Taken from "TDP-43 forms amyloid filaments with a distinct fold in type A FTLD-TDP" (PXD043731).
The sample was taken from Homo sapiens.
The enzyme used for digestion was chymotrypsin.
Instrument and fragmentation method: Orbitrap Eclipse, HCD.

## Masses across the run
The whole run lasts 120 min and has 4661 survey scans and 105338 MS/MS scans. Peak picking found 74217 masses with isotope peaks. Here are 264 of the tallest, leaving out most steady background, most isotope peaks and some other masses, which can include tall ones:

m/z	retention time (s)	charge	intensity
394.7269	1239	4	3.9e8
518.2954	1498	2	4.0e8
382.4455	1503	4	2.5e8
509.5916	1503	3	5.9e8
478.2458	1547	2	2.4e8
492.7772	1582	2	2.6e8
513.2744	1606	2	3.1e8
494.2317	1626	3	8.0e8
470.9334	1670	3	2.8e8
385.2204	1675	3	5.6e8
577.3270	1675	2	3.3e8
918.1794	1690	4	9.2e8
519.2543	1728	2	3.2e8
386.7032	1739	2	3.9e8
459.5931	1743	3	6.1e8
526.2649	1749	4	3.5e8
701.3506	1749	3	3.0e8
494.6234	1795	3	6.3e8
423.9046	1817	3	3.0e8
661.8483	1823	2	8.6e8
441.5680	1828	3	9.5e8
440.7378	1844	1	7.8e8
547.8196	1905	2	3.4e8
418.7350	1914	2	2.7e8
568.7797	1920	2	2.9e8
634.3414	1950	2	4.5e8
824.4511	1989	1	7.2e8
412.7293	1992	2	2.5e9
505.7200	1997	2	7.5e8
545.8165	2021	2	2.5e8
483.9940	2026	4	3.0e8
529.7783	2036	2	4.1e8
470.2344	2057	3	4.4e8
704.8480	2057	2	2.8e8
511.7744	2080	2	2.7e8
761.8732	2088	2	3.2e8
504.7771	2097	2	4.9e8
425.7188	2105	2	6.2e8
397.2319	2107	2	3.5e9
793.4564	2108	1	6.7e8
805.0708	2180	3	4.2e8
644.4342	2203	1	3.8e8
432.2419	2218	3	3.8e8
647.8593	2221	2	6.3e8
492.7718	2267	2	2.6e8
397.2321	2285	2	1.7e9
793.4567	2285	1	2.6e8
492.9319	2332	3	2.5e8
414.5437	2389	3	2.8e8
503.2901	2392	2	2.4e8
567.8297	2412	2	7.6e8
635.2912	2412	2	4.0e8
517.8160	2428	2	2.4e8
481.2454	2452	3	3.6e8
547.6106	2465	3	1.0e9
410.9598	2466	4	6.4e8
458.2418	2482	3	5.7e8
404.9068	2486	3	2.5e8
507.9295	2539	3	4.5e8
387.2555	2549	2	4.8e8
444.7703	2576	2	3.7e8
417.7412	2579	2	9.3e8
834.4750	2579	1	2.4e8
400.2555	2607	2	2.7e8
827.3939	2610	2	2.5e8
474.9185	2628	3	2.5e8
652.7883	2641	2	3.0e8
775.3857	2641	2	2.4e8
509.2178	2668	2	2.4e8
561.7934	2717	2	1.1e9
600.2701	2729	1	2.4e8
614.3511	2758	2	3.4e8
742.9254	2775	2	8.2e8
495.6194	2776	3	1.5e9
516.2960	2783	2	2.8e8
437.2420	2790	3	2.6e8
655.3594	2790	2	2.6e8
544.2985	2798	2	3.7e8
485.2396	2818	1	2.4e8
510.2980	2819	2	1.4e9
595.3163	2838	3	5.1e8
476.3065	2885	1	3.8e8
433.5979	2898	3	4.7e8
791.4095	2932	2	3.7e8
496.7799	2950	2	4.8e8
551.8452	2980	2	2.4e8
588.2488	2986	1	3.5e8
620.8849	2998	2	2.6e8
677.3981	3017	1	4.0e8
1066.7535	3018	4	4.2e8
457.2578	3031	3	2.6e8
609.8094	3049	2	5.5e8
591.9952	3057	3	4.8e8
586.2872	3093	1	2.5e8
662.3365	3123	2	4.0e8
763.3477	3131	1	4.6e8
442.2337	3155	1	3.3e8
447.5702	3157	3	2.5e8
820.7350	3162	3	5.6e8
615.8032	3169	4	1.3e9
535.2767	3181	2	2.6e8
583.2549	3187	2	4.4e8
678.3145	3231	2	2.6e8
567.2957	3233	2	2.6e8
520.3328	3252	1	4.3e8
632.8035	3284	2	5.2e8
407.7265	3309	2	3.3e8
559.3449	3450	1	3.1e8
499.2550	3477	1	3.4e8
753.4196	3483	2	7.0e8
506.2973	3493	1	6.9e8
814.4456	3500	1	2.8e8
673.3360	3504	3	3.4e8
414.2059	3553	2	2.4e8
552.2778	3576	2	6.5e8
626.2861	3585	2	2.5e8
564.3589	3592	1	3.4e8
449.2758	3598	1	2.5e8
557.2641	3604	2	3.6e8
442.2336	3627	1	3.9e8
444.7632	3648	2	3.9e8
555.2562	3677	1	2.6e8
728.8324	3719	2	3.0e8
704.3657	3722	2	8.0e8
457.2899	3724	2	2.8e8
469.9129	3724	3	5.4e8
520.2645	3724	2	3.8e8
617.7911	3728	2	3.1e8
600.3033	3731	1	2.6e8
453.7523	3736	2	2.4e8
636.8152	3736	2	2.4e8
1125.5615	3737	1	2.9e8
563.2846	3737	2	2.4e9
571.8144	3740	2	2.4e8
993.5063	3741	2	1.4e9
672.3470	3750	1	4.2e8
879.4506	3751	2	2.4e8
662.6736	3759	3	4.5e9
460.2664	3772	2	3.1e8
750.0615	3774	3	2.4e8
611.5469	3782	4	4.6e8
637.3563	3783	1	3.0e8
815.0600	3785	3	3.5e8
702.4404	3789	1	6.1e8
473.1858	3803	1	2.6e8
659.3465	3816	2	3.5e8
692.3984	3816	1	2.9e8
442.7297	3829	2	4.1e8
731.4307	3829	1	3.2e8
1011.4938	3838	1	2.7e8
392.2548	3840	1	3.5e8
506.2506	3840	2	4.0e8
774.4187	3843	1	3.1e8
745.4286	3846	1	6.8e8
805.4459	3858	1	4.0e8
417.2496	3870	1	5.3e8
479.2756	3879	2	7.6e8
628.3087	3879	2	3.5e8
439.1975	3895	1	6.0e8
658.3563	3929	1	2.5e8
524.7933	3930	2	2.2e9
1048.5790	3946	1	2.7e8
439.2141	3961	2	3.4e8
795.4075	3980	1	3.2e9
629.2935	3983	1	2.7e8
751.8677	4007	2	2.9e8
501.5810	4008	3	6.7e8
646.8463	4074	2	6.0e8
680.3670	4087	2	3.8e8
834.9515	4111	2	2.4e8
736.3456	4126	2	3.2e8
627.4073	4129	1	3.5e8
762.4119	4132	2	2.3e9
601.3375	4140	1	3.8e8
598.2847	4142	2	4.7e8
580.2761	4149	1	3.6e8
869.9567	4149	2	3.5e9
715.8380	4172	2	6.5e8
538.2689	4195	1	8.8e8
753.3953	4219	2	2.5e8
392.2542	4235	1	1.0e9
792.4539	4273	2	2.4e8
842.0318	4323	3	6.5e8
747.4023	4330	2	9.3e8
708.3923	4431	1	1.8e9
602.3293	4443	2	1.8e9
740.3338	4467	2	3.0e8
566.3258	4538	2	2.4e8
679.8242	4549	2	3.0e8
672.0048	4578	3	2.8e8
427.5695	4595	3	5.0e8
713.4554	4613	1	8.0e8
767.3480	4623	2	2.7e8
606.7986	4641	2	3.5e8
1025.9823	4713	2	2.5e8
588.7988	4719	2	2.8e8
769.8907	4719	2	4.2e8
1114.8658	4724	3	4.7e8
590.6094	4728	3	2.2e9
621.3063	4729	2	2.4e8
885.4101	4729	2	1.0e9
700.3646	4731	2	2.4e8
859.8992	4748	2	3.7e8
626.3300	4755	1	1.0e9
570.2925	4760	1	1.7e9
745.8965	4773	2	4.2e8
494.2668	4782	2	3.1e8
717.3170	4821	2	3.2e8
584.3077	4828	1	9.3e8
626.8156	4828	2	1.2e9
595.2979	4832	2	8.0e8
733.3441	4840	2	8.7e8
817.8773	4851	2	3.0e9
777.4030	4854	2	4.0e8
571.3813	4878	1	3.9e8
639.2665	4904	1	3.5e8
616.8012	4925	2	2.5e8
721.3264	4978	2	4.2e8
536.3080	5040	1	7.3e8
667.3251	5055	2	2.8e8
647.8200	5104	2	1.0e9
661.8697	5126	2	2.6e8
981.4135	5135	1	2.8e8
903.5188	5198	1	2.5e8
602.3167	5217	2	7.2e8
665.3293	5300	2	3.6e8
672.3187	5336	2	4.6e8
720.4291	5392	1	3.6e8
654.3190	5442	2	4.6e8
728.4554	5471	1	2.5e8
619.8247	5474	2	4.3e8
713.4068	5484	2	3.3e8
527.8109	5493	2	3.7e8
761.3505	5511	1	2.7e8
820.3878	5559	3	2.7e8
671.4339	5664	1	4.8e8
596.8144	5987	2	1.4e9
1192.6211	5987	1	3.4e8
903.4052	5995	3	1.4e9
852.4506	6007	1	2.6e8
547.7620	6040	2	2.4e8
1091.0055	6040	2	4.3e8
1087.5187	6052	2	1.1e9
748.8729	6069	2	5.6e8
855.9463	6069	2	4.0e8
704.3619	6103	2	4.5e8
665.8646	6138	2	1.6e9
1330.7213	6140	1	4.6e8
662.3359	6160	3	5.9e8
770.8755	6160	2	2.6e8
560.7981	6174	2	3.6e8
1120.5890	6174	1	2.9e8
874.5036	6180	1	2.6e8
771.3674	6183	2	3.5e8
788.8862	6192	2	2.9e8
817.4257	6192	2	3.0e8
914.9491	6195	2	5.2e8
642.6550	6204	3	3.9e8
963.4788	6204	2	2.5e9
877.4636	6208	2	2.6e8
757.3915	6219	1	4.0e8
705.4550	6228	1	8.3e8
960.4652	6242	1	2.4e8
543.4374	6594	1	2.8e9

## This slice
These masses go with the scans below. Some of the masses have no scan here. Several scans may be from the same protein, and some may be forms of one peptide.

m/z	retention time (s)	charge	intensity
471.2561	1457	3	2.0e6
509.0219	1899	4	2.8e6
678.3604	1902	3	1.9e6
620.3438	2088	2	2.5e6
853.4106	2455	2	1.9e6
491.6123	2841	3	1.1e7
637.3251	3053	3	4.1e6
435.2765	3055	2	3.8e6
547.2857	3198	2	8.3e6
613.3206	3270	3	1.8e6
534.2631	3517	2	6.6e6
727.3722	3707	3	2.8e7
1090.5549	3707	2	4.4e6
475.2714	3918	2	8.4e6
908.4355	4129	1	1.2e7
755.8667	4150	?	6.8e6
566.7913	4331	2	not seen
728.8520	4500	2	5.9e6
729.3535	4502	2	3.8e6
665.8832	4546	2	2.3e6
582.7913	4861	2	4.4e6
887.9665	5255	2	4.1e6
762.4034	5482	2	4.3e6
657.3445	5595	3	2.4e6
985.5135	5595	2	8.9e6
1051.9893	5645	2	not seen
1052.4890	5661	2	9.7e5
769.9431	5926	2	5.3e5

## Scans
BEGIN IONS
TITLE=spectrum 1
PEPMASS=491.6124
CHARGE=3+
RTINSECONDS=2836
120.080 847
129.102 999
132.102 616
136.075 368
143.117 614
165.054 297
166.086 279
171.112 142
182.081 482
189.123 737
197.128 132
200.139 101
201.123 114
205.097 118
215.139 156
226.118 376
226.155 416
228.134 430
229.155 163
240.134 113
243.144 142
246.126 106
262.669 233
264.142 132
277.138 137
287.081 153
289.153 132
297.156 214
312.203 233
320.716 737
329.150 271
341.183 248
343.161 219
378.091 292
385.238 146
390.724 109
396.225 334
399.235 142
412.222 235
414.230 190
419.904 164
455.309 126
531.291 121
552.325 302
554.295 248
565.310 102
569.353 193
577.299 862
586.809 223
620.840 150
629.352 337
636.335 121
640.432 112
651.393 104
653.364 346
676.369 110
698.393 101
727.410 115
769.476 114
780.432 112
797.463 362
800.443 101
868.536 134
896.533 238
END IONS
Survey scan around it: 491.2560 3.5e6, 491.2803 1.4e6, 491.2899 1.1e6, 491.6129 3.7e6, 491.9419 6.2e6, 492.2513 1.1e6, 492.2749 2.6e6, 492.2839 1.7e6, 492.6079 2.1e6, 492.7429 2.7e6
Fragment matches:
- 120.080: immonium F
- 166.086: y1
- 289.153: y5++
- 341.183: int(PKD)
- 343.161: int(NVE)
- 390.724: b7-NH3++
- 399.235: b7++
- 412.222: int(PKDA)
- 455.309: b4
- 552.325: b5-NH3
- 569.353: b5
- 577.299: y5
- 651.393: b6-NH3
- 676.369: y6
- 780.432: b7-NH3
- 797.463: b7
- 868.536: a8
- 896.533: b8
Peptide matches:
#1 RKIGNVEVPKDAF [90%]

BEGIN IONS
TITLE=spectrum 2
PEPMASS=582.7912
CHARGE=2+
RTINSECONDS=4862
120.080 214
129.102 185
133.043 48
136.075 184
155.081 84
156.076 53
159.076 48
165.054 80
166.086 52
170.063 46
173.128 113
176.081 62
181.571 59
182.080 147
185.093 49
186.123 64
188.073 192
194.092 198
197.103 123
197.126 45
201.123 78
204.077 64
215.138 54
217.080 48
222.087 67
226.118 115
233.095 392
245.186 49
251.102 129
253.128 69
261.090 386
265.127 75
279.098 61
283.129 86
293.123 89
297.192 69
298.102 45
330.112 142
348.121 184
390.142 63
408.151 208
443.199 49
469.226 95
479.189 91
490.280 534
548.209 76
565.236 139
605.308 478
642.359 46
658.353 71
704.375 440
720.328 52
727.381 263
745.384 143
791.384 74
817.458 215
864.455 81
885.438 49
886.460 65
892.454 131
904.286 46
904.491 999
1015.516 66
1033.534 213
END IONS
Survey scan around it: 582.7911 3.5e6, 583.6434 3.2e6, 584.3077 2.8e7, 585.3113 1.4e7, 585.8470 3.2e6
Fragment matches:
- 173.128: int(SL-CO)
- 201.123: int(SL)
- 217.080: int(ES)
- 233.095: a2
- 261.090: b2
- 330.112: b3-H2O
- 348.121: b3
- 443.199: b4-H2O
- 490.280: y4
- 605.308: y5
- 704.375: y6
- 817.458: y7
- 904.491: y8
- 1015.516: y9-H2O
- 1033.534: y9
Peptide matches:
#1 MESLVDARML [99%]

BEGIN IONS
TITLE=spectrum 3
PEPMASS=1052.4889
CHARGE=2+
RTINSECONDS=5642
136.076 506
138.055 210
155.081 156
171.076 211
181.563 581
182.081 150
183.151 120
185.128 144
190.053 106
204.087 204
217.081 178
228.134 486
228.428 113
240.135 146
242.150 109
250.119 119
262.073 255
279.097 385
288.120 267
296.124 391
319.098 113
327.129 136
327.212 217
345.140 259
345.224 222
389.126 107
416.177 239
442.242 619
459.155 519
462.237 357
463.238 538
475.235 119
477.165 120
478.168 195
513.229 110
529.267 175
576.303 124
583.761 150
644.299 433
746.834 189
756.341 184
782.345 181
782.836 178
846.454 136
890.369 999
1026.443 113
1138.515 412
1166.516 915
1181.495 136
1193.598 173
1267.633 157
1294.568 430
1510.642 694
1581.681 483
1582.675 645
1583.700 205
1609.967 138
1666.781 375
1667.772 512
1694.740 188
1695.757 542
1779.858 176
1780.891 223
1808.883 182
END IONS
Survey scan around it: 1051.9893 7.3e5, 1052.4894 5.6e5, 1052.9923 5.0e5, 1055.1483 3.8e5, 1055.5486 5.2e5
Fragment matches:
- 136.076: immonium Y
- 182.081: y1
- 185.128: int(AI)
- 217.081: int(TD)
- 228.134: int(IN)
- 242.150: int(IQ)
- 279.097: y2-NH3
- 288.120: int(TDA)
- 296.124: y2
- 327.129: int(QTD-H2O)
- 327.212: b3
- 345.140: int(QTD)
- 416.177: int(QTDA)
- 442.242: b4
- 529.267: b5
- 576.303: y5-NH3
- 583.761: b10++
- 644.299: b6
- 782.345: b14-H2O++
- 782.836: b14-NH3++
- 890.369: b8
- 1138.515: a10
- 1166.516: b10
- 1294.568: b11
- 1510.642: b13
- 1581.681: b14
- 1582.675: b14 iso1
Peptide matches:
#1 GLRDSDMDYIQTDAIINY as its M+1 isotope [99%]

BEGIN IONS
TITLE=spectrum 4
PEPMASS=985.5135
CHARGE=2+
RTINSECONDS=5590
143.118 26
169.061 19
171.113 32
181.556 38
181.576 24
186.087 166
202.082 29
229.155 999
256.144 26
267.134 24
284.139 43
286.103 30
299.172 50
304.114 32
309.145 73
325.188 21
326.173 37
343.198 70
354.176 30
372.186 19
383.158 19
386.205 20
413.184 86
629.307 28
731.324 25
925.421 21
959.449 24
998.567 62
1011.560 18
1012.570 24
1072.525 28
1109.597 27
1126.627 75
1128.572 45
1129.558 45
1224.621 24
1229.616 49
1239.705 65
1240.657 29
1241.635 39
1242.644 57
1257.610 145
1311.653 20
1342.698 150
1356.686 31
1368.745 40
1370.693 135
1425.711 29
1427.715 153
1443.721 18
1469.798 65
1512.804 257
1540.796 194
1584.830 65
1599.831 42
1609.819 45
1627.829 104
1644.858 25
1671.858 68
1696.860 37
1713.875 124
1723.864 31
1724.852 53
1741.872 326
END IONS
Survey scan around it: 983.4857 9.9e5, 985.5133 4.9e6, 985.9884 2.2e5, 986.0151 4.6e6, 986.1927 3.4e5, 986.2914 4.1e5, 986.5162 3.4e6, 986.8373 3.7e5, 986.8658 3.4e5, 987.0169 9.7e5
Fragment matches:
- 143.118: int(IG-CO)
- 169.061: b2-NH3
- 171.113: int(IG)
- 186.087: b2
- 202.082: int(SN)
- 229.155: y2
- 286.103: int(SDT-H2O)
- 299.172: b3
- 304.114: int(SDT)
- 325.188: y3-H2O
- 326.173: y3-NH3
- 343.198: y3
- 372.186: int(GISN)
- 386.205: b4
- 629.307: b11++
- 731.324: b7
- 998.567: y9
- 1109.597: y10-NH3
- 1126.627: y10
- 1128.572: b10
- 1229.616: a11
- 1239.705: y11
- 1257.610: b11
- 1342.698: a12
- 1368.745: y12
- 1370.693: b12
- 1427.715: b13
- 1469.798: y13
- 1512.804: a14
- 1540.796: b14
- 1584.830: y14
- 1599.831: a15
- 1609.819: b15-H2O
- 1627.829: b15
- 1671.858: y15
- 1713.875: a16
- 1723.864: b16-H2O
- 1724.852: b16-NH3
- 1741.872: b16
Peptide matches:
#1 ANLSDTEIQREIGISNPL [99%]

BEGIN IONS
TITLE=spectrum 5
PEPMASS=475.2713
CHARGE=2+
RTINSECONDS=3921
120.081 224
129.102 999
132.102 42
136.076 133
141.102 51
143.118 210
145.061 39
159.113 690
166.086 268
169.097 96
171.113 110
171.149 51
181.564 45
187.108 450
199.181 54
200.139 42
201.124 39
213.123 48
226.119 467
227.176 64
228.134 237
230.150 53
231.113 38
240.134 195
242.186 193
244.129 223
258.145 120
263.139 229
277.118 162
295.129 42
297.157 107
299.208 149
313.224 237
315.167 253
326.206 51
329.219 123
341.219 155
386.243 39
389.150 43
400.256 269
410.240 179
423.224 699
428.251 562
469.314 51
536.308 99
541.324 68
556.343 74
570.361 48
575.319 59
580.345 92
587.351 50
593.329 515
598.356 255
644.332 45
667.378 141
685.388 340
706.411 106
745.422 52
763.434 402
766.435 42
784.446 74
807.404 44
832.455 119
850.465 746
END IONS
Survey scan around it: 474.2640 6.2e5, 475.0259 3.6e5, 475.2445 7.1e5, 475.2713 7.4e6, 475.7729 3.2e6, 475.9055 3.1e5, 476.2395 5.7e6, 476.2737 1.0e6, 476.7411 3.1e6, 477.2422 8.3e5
Fragment matches:
- 120.081: immonium F
- 143.118: int(GL-CO)
- 145.061: int(SG)
- 159.113: a2
- 166.086: y1
- 169.097: b2-H2O
- 171.113: int(GL)
- 187.108: b2
- 226.119: b3-H2O
- 228.134: int(GLG)
- 230.150: int(KE-CO)
- 240.134: int(KE-H2O)
- 242.186: int(LK)
- 244.129: b3
- 258.145: int(KE)
- 277.118: y2-H2O
- 295.129: y2
- 299.208: int(GLK)
- 315.167: int(SGLG)
- 341.219: int(GLGL)
- 423.224: y3
- 428.251: int(GLKE)
- 536.308: y4
- 575.319: y5-H2O
- 593.329: y5
- 706.411: y6
- 745.422: y7-H2O
- 763.434: y7
- 832.455: y8-H2O
- 850.465: y8
Peptide matches:
#1 VSGLGLKEF [99%]

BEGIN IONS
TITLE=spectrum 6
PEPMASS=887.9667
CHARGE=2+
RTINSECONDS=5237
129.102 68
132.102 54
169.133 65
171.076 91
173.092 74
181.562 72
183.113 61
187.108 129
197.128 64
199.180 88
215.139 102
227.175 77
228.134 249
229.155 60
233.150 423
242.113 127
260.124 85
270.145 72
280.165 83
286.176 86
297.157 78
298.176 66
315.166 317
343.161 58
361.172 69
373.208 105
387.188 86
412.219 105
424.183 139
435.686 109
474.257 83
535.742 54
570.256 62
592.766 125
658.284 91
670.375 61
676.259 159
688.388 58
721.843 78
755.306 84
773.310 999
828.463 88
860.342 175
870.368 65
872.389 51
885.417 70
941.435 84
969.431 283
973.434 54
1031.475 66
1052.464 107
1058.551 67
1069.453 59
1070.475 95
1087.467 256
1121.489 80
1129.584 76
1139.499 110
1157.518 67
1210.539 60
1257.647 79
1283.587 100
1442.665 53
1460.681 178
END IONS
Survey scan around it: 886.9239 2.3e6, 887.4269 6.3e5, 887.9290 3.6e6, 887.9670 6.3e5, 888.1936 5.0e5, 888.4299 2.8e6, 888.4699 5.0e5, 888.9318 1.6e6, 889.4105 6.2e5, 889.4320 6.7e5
Fragment matches:
- 132.102: y1
- 199.180: a2
- 215.139: y2-H2O
- 227.175: b2
- 233.150: y2
- 387.188: y4-H2O
- 828.463: b8
- 1058.551: b10
- 1129.584: b11
- 1257.647: b12
- 1460.681: y14-NH3
Peptide matches:
#1 LIAGMKDVTEAQIGDTL [90%]

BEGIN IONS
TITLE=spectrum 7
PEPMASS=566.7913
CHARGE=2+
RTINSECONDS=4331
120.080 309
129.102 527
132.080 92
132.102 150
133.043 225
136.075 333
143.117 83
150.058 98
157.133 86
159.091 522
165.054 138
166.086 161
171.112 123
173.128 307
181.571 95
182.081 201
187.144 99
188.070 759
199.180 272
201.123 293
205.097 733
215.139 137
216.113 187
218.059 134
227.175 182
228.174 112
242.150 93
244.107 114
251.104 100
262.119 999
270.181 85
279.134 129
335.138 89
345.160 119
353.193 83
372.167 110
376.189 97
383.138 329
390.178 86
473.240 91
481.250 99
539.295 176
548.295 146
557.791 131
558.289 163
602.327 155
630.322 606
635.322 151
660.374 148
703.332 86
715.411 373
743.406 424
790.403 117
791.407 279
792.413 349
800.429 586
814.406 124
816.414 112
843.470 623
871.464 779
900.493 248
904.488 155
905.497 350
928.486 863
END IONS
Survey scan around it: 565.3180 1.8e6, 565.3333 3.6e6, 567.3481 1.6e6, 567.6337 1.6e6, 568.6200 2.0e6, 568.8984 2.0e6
Fragment matches:
- 159.091: immonium W
- 205.097: y1
- 242.150: int(ALG)
- 244.107: y2-H2O
- 262.119: y2
- 372.167: y4-H2O
- 390.178: y4
- 557.791: precursor-H2O++
- 558.289: precursor-H2O++ iso1
- 602.327: a6
- 630.322: b6
- 715.411: a7
- 743.406: b7
- 800.429: b8
- 843.470: a9
- 871.464: b9
- 900.493: a10
- 928.486: b10
Peptide matches:
#1 RDSSLALGAGW [99%]

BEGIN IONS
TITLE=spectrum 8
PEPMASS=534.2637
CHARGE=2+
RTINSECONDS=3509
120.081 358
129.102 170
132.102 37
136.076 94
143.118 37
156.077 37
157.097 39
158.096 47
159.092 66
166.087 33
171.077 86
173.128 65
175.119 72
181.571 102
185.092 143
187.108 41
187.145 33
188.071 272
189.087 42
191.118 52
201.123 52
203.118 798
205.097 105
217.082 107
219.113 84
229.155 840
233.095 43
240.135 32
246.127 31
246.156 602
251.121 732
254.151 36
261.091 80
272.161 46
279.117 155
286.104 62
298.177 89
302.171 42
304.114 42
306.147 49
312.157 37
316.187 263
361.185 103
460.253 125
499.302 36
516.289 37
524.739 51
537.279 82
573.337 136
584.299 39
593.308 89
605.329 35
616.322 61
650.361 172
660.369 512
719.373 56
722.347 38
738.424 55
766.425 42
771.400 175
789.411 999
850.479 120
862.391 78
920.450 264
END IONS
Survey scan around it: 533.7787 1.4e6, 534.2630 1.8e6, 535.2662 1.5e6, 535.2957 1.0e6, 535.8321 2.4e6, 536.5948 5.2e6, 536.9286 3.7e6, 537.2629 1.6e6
Fragment matches:
- 120.081: immonium F
- 173.128: int(SL-CO)
- 175.119: y1
- 189.087: int(ES-CO)
- 201.123: int(SL)
- 217.082: int(ES)
- 233.095: int(ME-CO)
- 246.156: y2
- 251.121: a2
- 261.091: int(ME)
- 279.117: b2
- 361.185: y3
- 460.253: y4
- 573.337: y5
- 660.369: y6
- 771.400: y7-H2O
- 789.411: y7
- 920.450: y8
Peptide matches:
#1 FMESLVDAR [99%]

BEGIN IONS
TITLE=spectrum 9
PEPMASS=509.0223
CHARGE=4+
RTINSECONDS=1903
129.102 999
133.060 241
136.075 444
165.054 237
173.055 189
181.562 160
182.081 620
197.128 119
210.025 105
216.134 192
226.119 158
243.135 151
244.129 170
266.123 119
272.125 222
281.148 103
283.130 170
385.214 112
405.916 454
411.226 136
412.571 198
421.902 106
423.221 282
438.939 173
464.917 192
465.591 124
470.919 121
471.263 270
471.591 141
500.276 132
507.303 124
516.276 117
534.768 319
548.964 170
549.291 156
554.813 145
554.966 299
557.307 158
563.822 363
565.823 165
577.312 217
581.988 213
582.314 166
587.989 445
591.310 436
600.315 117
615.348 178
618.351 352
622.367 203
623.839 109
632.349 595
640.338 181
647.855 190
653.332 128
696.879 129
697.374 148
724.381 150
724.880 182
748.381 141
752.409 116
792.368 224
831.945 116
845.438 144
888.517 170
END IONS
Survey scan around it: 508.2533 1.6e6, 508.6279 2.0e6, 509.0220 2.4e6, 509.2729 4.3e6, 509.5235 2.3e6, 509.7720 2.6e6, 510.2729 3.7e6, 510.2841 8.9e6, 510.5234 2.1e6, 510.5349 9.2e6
Fragment matches:
- 136.075: immonium Y
- 173.055: b2
- 182.081: y1
- 244.129: a3
- 272.125: b3
- 283.130: y2
- 411.226: y3
- 500.276: b10++
- 554.966: y15+++
- 587.989: y16+++
- 640.338: y5
- 697.374: b14++
- 724.381: y13++
- 724.880: y13++ iso1
- 831.945: y15++
Peptide matches:
#1 DGVVSKGDKIVSAHTQKTY [99%]

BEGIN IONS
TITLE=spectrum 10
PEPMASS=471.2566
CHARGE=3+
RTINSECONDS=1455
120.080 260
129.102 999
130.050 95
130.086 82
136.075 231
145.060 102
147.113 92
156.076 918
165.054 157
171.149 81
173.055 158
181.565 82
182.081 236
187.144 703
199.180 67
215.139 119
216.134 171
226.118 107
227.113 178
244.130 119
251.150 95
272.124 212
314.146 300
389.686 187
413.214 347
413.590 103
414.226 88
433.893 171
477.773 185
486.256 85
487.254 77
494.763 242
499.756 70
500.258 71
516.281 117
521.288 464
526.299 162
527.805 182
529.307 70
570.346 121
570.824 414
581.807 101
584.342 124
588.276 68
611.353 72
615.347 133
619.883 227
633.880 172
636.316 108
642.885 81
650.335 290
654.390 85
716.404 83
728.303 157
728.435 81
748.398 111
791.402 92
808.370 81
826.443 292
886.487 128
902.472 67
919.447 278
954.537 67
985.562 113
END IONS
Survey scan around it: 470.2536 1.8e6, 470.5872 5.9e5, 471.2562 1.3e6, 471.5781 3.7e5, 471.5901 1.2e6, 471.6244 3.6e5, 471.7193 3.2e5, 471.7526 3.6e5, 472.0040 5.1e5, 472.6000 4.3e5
Compared with scan 9, the neutral mass is about 621.31 Da lighter. The peaks in common include scan 9's b2 and b3. Shifted by that mass, divided by the ion's charge: that scan's y15++ to 521.288 (y10++ here).
Fragment matches:
- 145.060: a2
- 156.076: y1
- 173.055: b2
- 227.113: y2
- 244.130: a3
- 272.124: b3
- 314.146: y3
- 413.214: y4
- 477.773: y9++
- 521.288: y10++
- 526.299: y5
- 570.824: y11++
- 611.353: y12-H2O++
- 654.390: y6
- 826.443: y8
- 954.537: y9
Peptide matches:
#1 DGVVSKGDKIVSAH [99%]

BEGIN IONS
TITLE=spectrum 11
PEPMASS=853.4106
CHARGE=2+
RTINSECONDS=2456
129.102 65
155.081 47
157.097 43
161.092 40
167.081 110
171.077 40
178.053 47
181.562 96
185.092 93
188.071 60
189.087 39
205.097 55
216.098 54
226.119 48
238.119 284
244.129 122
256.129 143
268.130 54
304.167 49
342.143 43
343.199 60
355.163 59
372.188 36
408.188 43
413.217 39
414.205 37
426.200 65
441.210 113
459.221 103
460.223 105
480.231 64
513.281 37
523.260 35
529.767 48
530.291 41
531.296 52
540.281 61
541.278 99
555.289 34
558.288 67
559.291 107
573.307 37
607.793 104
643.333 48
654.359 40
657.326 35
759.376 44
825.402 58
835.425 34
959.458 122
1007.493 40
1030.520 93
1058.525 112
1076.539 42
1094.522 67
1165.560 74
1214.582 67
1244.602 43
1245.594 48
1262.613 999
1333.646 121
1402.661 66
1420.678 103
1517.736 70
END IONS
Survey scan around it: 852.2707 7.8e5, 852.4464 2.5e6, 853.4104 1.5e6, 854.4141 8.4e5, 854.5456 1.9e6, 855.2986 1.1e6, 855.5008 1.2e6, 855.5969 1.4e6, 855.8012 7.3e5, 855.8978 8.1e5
Fragment matches:
- 157.097: int(SP-CO)
- 161.092: a2
- 167.081: int(SP-H2O)
- 171.077: b2-H2O
- 185.092: int(SP)
- 189.087: b2
- 205.097: y1
- 238.119: int(PSA-H2O)
- 256.129: int(PSA)
- 268.130: b3-H2O
- 304.167: y2
- 355.163: b4-H2O
- 372.188: int(TGNV)
- 426.200: b5-H2O
- 523.260: b6-H2O
- 607.793: b13-NH3++
- 759.376: y15++
- 1007.493: y9
- 1094.522: y10
- 1165.560: y11
- 1214.582: b13-NH3
- 1244.602: y12-H2O
- 1245.594: y12-NH3
- 1262.613: y12
- 1333.646: y13
- 1402.661: b15
- 1420.678: y14
- 1517.736: y15
Peptide matches:
#1 TSPSAPASSRTSTGNVW [99%]

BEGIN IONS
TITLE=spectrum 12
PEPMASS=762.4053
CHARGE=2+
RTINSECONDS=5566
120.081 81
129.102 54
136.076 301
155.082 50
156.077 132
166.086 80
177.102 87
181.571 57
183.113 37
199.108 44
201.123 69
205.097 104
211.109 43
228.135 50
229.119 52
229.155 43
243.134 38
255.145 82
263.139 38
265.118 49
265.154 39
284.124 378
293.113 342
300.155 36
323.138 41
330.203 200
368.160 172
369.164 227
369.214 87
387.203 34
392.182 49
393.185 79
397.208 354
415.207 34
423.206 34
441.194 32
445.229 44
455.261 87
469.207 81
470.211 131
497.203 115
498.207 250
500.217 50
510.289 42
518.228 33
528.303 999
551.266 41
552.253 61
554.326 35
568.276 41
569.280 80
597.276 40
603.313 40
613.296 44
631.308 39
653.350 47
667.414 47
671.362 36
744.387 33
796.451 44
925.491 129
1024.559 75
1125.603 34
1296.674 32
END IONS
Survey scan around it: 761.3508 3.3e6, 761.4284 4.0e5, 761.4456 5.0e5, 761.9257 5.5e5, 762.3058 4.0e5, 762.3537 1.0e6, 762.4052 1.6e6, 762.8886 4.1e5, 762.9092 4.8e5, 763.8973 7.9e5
Fragment matches:
- 156.077: y1
- 211.109: b2-NH3
- 228.135: b2
- 255.145: y2
- 455.261: y4
- 554.326: y5
- 667.414: y6
- 796.451: y7
- 925.491: y8
- 1024.559: y9
- 1125.603: y10
- 1296.674: y12
Peptide matches:
#1 LNGNTVEELVTVVH [90%]

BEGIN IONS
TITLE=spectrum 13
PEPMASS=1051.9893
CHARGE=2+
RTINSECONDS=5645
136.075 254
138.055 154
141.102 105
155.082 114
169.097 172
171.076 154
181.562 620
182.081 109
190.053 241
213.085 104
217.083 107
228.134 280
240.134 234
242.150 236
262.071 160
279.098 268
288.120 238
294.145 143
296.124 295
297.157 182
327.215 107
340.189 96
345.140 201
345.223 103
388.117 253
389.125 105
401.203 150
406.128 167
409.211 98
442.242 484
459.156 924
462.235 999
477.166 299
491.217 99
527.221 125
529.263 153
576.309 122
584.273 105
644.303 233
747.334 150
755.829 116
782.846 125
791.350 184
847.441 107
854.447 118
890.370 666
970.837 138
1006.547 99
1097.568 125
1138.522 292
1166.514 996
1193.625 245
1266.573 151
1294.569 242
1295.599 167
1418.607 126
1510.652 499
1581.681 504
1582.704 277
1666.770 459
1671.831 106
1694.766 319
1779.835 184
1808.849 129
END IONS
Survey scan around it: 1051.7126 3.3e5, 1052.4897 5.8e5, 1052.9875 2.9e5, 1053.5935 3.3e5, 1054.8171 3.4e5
Fragment matches:
- 136.075: immonium Y
- 182.081: y1
- 279.098: y2-NH3
- 288.120: int(TDA)
- 296.124: y2
- 327.215: b3
- 345.140: int(QTD)
- 401.203: int(TDAI)
- 409.211: y3
- 442.242: b4
- 527.221: b9++
- 576.309: y5-NH3
- 644.303: b6
- 755.829: b13++
- 782.846: b14-NH3++
- 791.350: b14++
- 890.370: b8
- 1138.522: a10
- 1166.514: b10
- 1266.573: a11
- 1294.569: b11
- 1510.652: b13
- 1581.681: b14
- 1666.770: a15
- 1694.766: b15
Peptide matches:
#1 GLRDSDMDYIQTDAIINY [99%]

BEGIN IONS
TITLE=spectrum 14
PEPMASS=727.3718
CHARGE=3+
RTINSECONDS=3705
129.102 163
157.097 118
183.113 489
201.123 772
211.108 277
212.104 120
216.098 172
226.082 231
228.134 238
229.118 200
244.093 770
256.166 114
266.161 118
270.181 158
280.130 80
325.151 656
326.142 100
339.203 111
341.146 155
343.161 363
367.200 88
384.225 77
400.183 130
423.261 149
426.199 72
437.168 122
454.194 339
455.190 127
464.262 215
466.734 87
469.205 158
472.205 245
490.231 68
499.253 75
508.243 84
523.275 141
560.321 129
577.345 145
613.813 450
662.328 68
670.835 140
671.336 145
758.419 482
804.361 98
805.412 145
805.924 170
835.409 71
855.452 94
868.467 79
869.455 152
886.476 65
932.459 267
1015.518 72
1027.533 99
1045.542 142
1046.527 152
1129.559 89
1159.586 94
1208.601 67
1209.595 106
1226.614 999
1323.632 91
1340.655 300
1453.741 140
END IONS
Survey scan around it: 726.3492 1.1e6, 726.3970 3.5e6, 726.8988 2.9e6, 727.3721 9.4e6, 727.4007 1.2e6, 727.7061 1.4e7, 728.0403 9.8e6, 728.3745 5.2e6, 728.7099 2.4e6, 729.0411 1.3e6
Fragment matches:
- 129.102: int(VG-CO)
- 157.097: int(VG)
- 201.123: a2
- 211.108: b2-H2O
- 212.104: int(NP)
- 216.098: int(NE-CO)
- 226.082: int(NE-H2O)
- 228.134: int(LN)
- 229.118: b2
- 244.093: int(NE)
- 256.166: int(VGV)
- 266.161: int(HK)
- 270.181: int(GVL)
- 325.151: b3-H2O
- 341.146: int(PNE)
- 343.161: b3
- 384.225: int(GVLN)
- 400.183: int(NEVG)
- 423.261: y3
- 454.194: b4-H2O
- 455.190: int(NPNE)
- 464.262: int(PTHK)
- 469.205: int(PNEQ)
- 472.205: b4
- 499.253: y8-H2O++
- 560.321: y4
- 577.345: int(PTHKL)
- 613.813: y10++
- 662.328: y11-NH3++
- 670.835: y11++
- 671.336: y11++ iso1
- 758.419: y6
- 805.412: y14++
- 868.467: y7-H2O
- 869.455: y7-NH3
- 886.476: y7
- 1015.518: y8
- 1129.559: y9
- 1208.601: y10-H2O
- 1209.595: y10-NH3
- 1226.614: y10
- 1323.632: y11-NH3
- 1340.655: y11
- 1453.741: y12
Peptide matches:
#1 EVNEVGVLNPNEQPTHKLY [99%]

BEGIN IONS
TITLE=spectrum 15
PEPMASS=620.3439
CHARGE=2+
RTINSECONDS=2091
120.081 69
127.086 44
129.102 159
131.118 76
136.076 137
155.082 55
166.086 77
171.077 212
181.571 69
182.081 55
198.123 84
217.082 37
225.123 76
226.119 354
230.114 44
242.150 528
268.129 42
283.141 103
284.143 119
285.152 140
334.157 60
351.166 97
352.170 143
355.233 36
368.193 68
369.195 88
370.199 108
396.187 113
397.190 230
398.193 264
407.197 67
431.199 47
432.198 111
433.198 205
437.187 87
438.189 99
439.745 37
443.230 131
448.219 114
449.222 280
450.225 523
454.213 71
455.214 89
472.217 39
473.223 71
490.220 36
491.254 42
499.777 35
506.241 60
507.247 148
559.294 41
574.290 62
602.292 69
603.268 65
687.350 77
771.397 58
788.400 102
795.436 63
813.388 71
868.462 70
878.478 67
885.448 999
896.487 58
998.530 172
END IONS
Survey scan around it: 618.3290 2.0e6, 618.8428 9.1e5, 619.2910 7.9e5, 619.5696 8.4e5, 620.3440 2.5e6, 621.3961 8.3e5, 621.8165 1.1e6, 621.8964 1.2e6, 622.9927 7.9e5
Fragment matches:
- 225.123: b2-NH3
- 242.150: b2
- 355.233: b3
- 443.230: y8++
- 491.254: y9-NH3++
- 499.777: y9++
- 559.294: y5
- 687.350: y6
- 788.400: y7
- 795.436: b7
- 885.448: y8
- 998.530: y9
Peptide matches:
#1 LQIPTQNAQAR [99%]

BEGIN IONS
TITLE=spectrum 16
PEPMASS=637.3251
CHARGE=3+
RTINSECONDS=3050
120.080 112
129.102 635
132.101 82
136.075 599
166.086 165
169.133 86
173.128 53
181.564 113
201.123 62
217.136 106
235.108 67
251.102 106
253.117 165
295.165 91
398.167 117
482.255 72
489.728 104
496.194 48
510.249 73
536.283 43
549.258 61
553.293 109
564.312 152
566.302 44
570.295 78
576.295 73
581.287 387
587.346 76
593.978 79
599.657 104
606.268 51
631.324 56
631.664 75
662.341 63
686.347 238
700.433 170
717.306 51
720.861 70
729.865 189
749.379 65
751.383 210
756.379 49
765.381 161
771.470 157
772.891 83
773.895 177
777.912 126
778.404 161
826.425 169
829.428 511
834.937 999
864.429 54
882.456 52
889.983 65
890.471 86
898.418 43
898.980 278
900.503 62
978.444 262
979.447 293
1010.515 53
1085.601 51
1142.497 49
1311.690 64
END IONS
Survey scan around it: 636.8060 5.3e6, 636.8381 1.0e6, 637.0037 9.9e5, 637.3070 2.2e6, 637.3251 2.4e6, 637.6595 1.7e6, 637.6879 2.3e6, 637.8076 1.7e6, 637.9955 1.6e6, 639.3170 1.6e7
Fragment matches:
- 120.080: immonium F
- 166.086: y1
- 173.128: a2
- 201.123: b2
- 235.108: y2-H2O
- 253.117: y2
- 564.312: b10++
- 631.324: precursor-H2O+++
- 662.341: y11++
- 686.347: b12++
- 720.861: b13-H2O++
- 729.865: b13++
- 756.379: b14-H2O++
- 765.381: b14++
- 829.428: b15++
- 864.429: b16-NH3++
Peptide matches:
#1 ISLGTDRRLDEDSAKSF [99%]
Probable co-eluting peptide: LMQHAPANDYL, charge 2, m/z 636.81; its peaks: y1 132.101, y2 295.165, b4 510.249, b5 581.287, b7 749.379, b9 978.444

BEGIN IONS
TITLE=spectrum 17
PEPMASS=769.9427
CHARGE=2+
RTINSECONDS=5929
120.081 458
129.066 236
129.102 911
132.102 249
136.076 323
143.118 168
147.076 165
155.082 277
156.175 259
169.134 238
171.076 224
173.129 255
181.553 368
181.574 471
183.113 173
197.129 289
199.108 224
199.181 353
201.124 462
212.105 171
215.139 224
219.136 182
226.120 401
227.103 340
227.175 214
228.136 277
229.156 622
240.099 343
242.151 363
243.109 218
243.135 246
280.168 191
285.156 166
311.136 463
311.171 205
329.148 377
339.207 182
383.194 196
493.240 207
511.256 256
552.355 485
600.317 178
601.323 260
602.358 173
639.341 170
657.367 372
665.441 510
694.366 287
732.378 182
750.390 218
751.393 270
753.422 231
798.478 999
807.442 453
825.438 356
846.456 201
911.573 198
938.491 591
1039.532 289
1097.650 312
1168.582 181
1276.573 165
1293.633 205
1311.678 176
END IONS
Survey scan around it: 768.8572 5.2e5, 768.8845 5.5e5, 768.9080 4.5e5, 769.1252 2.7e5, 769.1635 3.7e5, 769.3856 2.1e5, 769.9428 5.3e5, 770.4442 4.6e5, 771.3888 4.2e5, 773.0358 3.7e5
Fragment matches:
- 311.136: b3-H2O
- 329.148: b3
- 511.256: b5-H2O
- 602.358: y5
- 798.478: y7
- 911.573: y8
- 1097.650: y10
Peptide matches:
#1 EAQLSVIPVINKID [90%]

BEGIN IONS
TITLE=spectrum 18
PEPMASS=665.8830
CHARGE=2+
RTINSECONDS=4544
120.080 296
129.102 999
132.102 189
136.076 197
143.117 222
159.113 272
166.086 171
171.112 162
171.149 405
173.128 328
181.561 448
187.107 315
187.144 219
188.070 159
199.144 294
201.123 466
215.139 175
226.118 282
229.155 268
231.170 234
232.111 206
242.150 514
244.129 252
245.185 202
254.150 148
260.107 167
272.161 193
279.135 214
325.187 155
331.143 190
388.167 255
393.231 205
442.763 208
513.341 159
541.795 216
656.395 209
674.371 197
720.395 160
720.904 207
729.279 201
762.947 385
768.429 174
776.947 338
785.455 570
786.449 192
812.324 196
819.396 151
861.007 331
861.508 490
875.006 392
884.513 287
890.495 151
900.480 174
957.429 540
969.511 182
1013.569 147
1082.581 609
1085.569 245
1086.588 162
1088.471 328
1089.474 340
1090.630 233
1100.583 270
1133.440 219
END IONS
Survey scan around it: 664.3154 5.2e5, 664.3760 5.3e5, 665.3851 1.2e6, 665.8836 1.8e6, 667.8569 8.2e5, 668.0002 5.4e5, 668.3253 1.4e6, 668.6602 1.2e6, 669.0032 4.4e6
Fragment matches:
- 132.102: y1
- 173.128: a2
- 201.123: b2
- 231.170: y2
- 254.150: b3-H2O
- 272.161: b3
- 393.231: b8++
- 442.763: b9++
- 513.341: b5
- 541.795: b11-H2O++
- 768.429: b8-NH3
- 785.455: b8
- 884.513: b9
- 1013.569: b10
- 1082.581: b11-H2O
- 1100.583: b11
Peptide matches:
#1 ISAKLGTNVESVL [99%]

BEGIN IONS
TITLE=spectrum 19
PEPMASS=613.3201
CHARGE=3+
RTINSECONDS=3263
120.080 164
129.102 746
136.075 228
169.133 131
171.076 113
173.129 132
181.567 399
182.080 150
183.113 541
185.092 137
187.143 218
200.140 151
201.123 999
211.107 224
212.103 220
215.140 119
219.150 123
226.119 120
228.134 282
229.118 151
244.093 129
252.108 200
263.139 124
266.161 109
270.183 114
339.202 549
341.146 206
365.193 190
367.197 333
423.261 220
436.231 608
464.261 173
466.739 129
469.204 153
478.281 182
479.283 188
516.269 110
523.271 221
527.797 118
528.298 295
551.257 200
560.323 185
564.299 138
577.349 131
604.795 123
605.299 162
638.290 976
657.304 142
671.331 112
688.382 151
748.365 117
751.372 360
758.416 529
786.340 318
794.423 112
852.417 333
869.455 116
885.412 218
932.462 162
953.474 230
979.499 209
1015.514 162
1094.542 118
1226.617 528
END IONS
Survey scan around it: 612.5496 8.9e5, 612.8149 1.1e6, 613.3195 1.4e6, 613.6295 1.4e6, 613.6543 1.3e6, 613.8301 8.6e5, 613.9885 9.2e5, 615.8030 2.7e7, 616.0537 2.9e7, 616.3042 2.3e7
Against scan 14, the neutral mass is about 342.16 Da lighter. Recurring here: scan 14's b2, y3, y4, y6, y8 and y10.
Fragment matches:
- 136.075: immonium Y
- 182.080: y1
- 201.123: a2
- 211.107: b2-H2O
- 229.118: b2
- 341.146: int(PNE)
- 367.197: b4-H2O
- 423.261: y3
- 464.261: int(PTHK)
- 469.204: int(PNEQ)
- 560.323: y4
- 604.795: y10-H2O++
- 605.299: y10-NH3++
- 758.416: y6
- 869.455: y7-NH3
- 1015.514: y8
- 1226.617: y10
Peptide matches:
#1 EVGVLNPNEQPTHKLY [90%]

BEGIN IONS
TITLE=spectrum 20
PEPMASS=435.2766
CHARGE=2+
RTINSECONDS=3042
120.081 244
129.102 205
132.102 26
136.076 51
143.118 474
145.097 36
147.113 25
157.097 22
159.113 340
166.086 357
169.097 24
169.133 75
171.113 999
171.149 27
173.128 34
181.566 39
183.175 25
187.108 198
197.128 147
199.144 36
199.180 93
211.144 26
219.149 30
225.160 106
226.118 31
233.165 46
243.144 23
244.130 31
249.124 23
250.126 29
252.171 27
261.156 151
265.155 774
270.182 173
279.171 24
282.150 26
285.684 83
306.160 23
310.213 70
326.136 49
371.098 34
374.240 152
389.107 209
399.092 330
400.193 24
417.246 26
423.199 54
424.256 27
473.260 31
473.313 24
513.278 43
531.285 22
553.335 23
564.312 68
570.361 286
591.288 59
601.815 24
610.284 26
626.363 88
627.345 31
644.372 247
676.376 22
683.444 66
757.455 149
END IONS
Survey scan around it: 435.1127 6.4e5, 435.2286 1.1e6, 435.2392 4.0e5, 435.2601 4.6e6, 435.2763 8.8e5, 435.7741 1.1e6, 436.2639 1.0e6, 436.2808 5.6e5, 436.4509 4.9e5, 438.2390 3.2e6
Fragment matches:
- 129.102: y1-H2O
- 147.113: y1
- 159.113: a2
- 169.097: b2-H2O
- 187.108: b2
- 243.144: y2-H2O
- 244.130: y2-NH3
- 261.156: y2
- 285.684: y5++
- 374.240: y3
- 473.313: y4
- 553.335: y5-NH3
- 570.361: y5
- 683.444: y6
Peptide matches:
#1 SVIPVINK [99%]

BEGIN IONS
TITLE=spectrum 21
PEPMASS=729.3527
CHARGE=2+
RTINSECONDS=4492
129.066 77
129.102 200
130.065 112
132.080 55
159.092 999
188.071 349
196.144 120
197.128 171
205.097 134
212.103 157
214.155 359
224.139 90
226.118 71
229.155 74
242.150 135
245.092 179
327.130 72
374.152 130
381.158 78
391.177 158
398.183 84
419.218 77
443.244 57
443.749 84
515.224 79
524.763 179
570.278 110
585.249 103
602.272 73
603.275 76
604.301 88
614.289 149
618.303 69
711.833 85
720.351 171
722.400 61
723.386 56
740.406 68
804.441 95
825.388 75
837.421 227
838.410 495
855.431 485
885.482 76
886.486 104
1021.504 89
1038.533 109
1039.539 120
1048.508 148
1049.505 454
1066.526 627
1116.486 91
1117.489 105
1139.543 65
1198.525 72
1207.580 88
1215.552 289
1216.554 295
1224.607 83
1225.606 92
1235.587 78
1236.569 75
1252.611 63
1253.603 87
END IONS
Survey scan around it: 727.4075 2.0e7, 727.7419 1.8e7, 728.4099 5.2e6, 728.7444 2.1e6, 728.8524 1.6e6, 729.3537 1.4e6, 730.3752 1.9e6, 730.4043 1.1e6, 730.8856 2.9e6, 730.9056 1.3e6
Fragment matches:
- 159.092: immonium W
- 205.097: y1
- 212.103: int(PN)
- 214.155: a2
- 224.139: b2-H2O
- 242.150: b2
- 327.130: int(DPN)
- 391.177: y2
- 398.183: int(PNW)
- 419.218: b7-H2O++
- 515.224: int(NRED)
- 524.763: b9-H2O++
- 585.249: y4-NH3
- 602.272: y4
- 603.275: y4 iso1
- 722.400: b6-H2O
- 723.386: b6-NH3
- 740.406: b6
- 837.421: b7-H2O
- 838.410: b7-NH3
- 855.431: b7
- 1038.533: a9
- 1039.539: a9 iso1
- 1048.508: b9-H2O
- 1049.505: b9-NH3
- 1066.526: b9
- 1116.486: y8
- 1117.489: y8 iso1
- 1198.525: y9-NH3
- 1215.552: y9
- 1216.554: y9 iso1
- 1224.607: a10
- 1225.606: a10 iso1
- 1235.587: b10-NH3
- 1252.611: b10
Peptide matches:
#1 QIVNREDPNWW as its M+1 isotope [99%]

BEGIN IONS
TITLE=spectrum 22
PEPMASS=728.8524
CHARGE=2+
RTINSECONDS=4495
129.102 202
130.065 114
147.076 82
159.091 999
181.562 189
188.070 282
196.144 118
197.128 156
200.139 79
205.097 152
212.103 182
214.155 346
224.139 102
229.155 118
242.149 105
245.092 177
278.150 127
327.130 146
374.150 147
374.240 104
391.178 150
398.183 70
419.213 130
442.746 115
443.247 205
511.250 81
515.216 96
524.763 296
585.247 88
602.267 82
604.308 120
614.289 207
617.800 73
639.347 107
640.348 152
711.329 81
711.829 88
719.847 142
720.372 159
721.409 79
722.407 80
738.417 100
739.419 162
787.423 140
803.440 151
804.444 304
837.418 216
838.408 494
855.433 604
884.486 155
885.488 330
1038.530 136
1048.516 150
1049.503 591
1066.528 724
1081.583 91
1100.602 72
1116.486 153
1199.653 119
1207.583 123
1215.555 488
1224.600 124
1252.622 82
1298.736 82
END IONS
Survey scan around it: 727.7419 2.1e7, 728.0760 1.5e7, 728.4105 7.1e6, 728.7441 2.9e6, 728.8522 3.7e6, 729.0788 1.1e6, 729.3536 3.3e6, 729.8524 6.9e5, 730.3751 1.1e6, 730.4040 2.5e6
Fragment matches:
- 159.091: immonium W
- 205.097: y1
- 212.103: int(PN)
- 214.155: a2
- 224.139: b2-H2O
- 242.149: b2
- 327.130: int(DPN)
- 391.178: y2
- 398.183: int(PNW)
- 419.213: b7-H2O++
- 524.763: b9-H2O++
- 585.247: y4-NH3
- 602.267: y4
- 617.800: b10-H2O++
- 719.847: precursor-H2O++
- 837.418: b7-H2O
- 838.408: b7-NH3
- 855.433: b7
- 1038.530: a9
- 1048.516: b9-H2O
- 1049.503: b9-NH3
- 1066.528: b9
- 1116.486: y8
- 1215.555: y9
Peptide matches:
#1 QIVNREDPNWW [99%]

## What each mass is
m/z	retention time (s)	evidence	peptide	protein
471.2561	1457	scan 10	DGVVSKGDKIVSAH	GUF1
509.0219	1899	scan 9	DGVVSKGDKIVSAHTQKTY	GUF1
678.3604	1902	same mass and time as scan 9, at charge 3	DGVVSKGDKIVSAHTQKTY	GUF1
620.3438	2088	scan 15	LQIPTQNAQAR	PPFIA3
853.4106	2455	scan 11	TSPSAPASSRTSTGNVW	PPFIA3
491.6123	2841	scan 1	RKIGNVEVPKDAF	GUF1
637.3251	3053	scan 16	ISLGTDRRLDEDSAKSF	PPFIA3
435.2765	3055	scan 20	SVIPVINK	GUF1
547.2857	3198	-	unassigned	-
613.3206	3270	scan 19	EVGVLNPNEQPTHKLY	GUF1
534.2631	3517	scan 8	FMESLVDAR	PPFIA3
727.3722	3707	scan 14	EVNEVGVLNPNEQPTHKLY	GUF1
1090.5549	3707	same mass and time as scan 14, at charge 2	EVNEVGVLNPNEQPTHKLY	GUF1
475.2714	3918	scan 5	VSGLGLKEF	PPFIA3
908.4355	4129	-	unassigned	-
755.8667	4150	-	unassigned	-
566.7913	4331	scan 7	RDSSLALGAGW	GUF1
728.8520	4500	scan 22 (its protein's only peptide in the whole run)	QIVNREDPNWW	PALS2 (rests on one peptide)
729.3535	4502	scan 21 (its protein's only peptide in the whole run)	QIVNREDPNWW as its M+1 isotope	PALS2 (rests on one peptide)
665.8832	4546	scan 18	ISAKLGTNVESVL	GUF1
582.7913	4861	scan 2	MESLVDARML	PPFIA3
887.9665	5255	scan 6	LIAGMKDVTEAQIGDTL	GUF1
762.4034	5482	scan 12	LNGNTVEELVTVVH	GUF1
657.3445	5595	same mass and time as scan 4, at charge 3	ANLSDTEIQREIGISNPL	PPFIA3
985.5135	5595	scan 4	ANLSDTEIQREIGISNPL	PPFIA3
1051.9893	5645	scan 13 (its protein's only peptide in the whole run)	GLRDSDMDYIQTDAIINY	HTRA3 (rests on one peptide)
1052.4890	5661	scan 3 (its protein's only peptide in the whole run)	GLRDSDMDYIQTDAIINY as its M+1 isotope	HTRA3 (rests on one peptide)
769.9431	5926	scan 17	EAQLSVIPVINKID	GUF1

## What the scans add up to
- Scans 1, 6, 7, 9, 10, 12, 14, 17, 18, 19 and 20: 11 peptides of Translation factor GUF1, mitochondrial (GUF1, Q8N442). These scans cover residues 184-197, 224-236, 277-314, 321-337, 390-400, 558-571 and 647-659 of its 669 residues.
- Scans 2, 4, 5, 8, 11, 15 and 16: 7 peptides of Liprin-alpha-3 (PPFIA3, O75145). These scans cover residues 872-889, 905-921, 974-984, 1050-1058, 1087-1097 and 1108-1124 of its 1194 residues.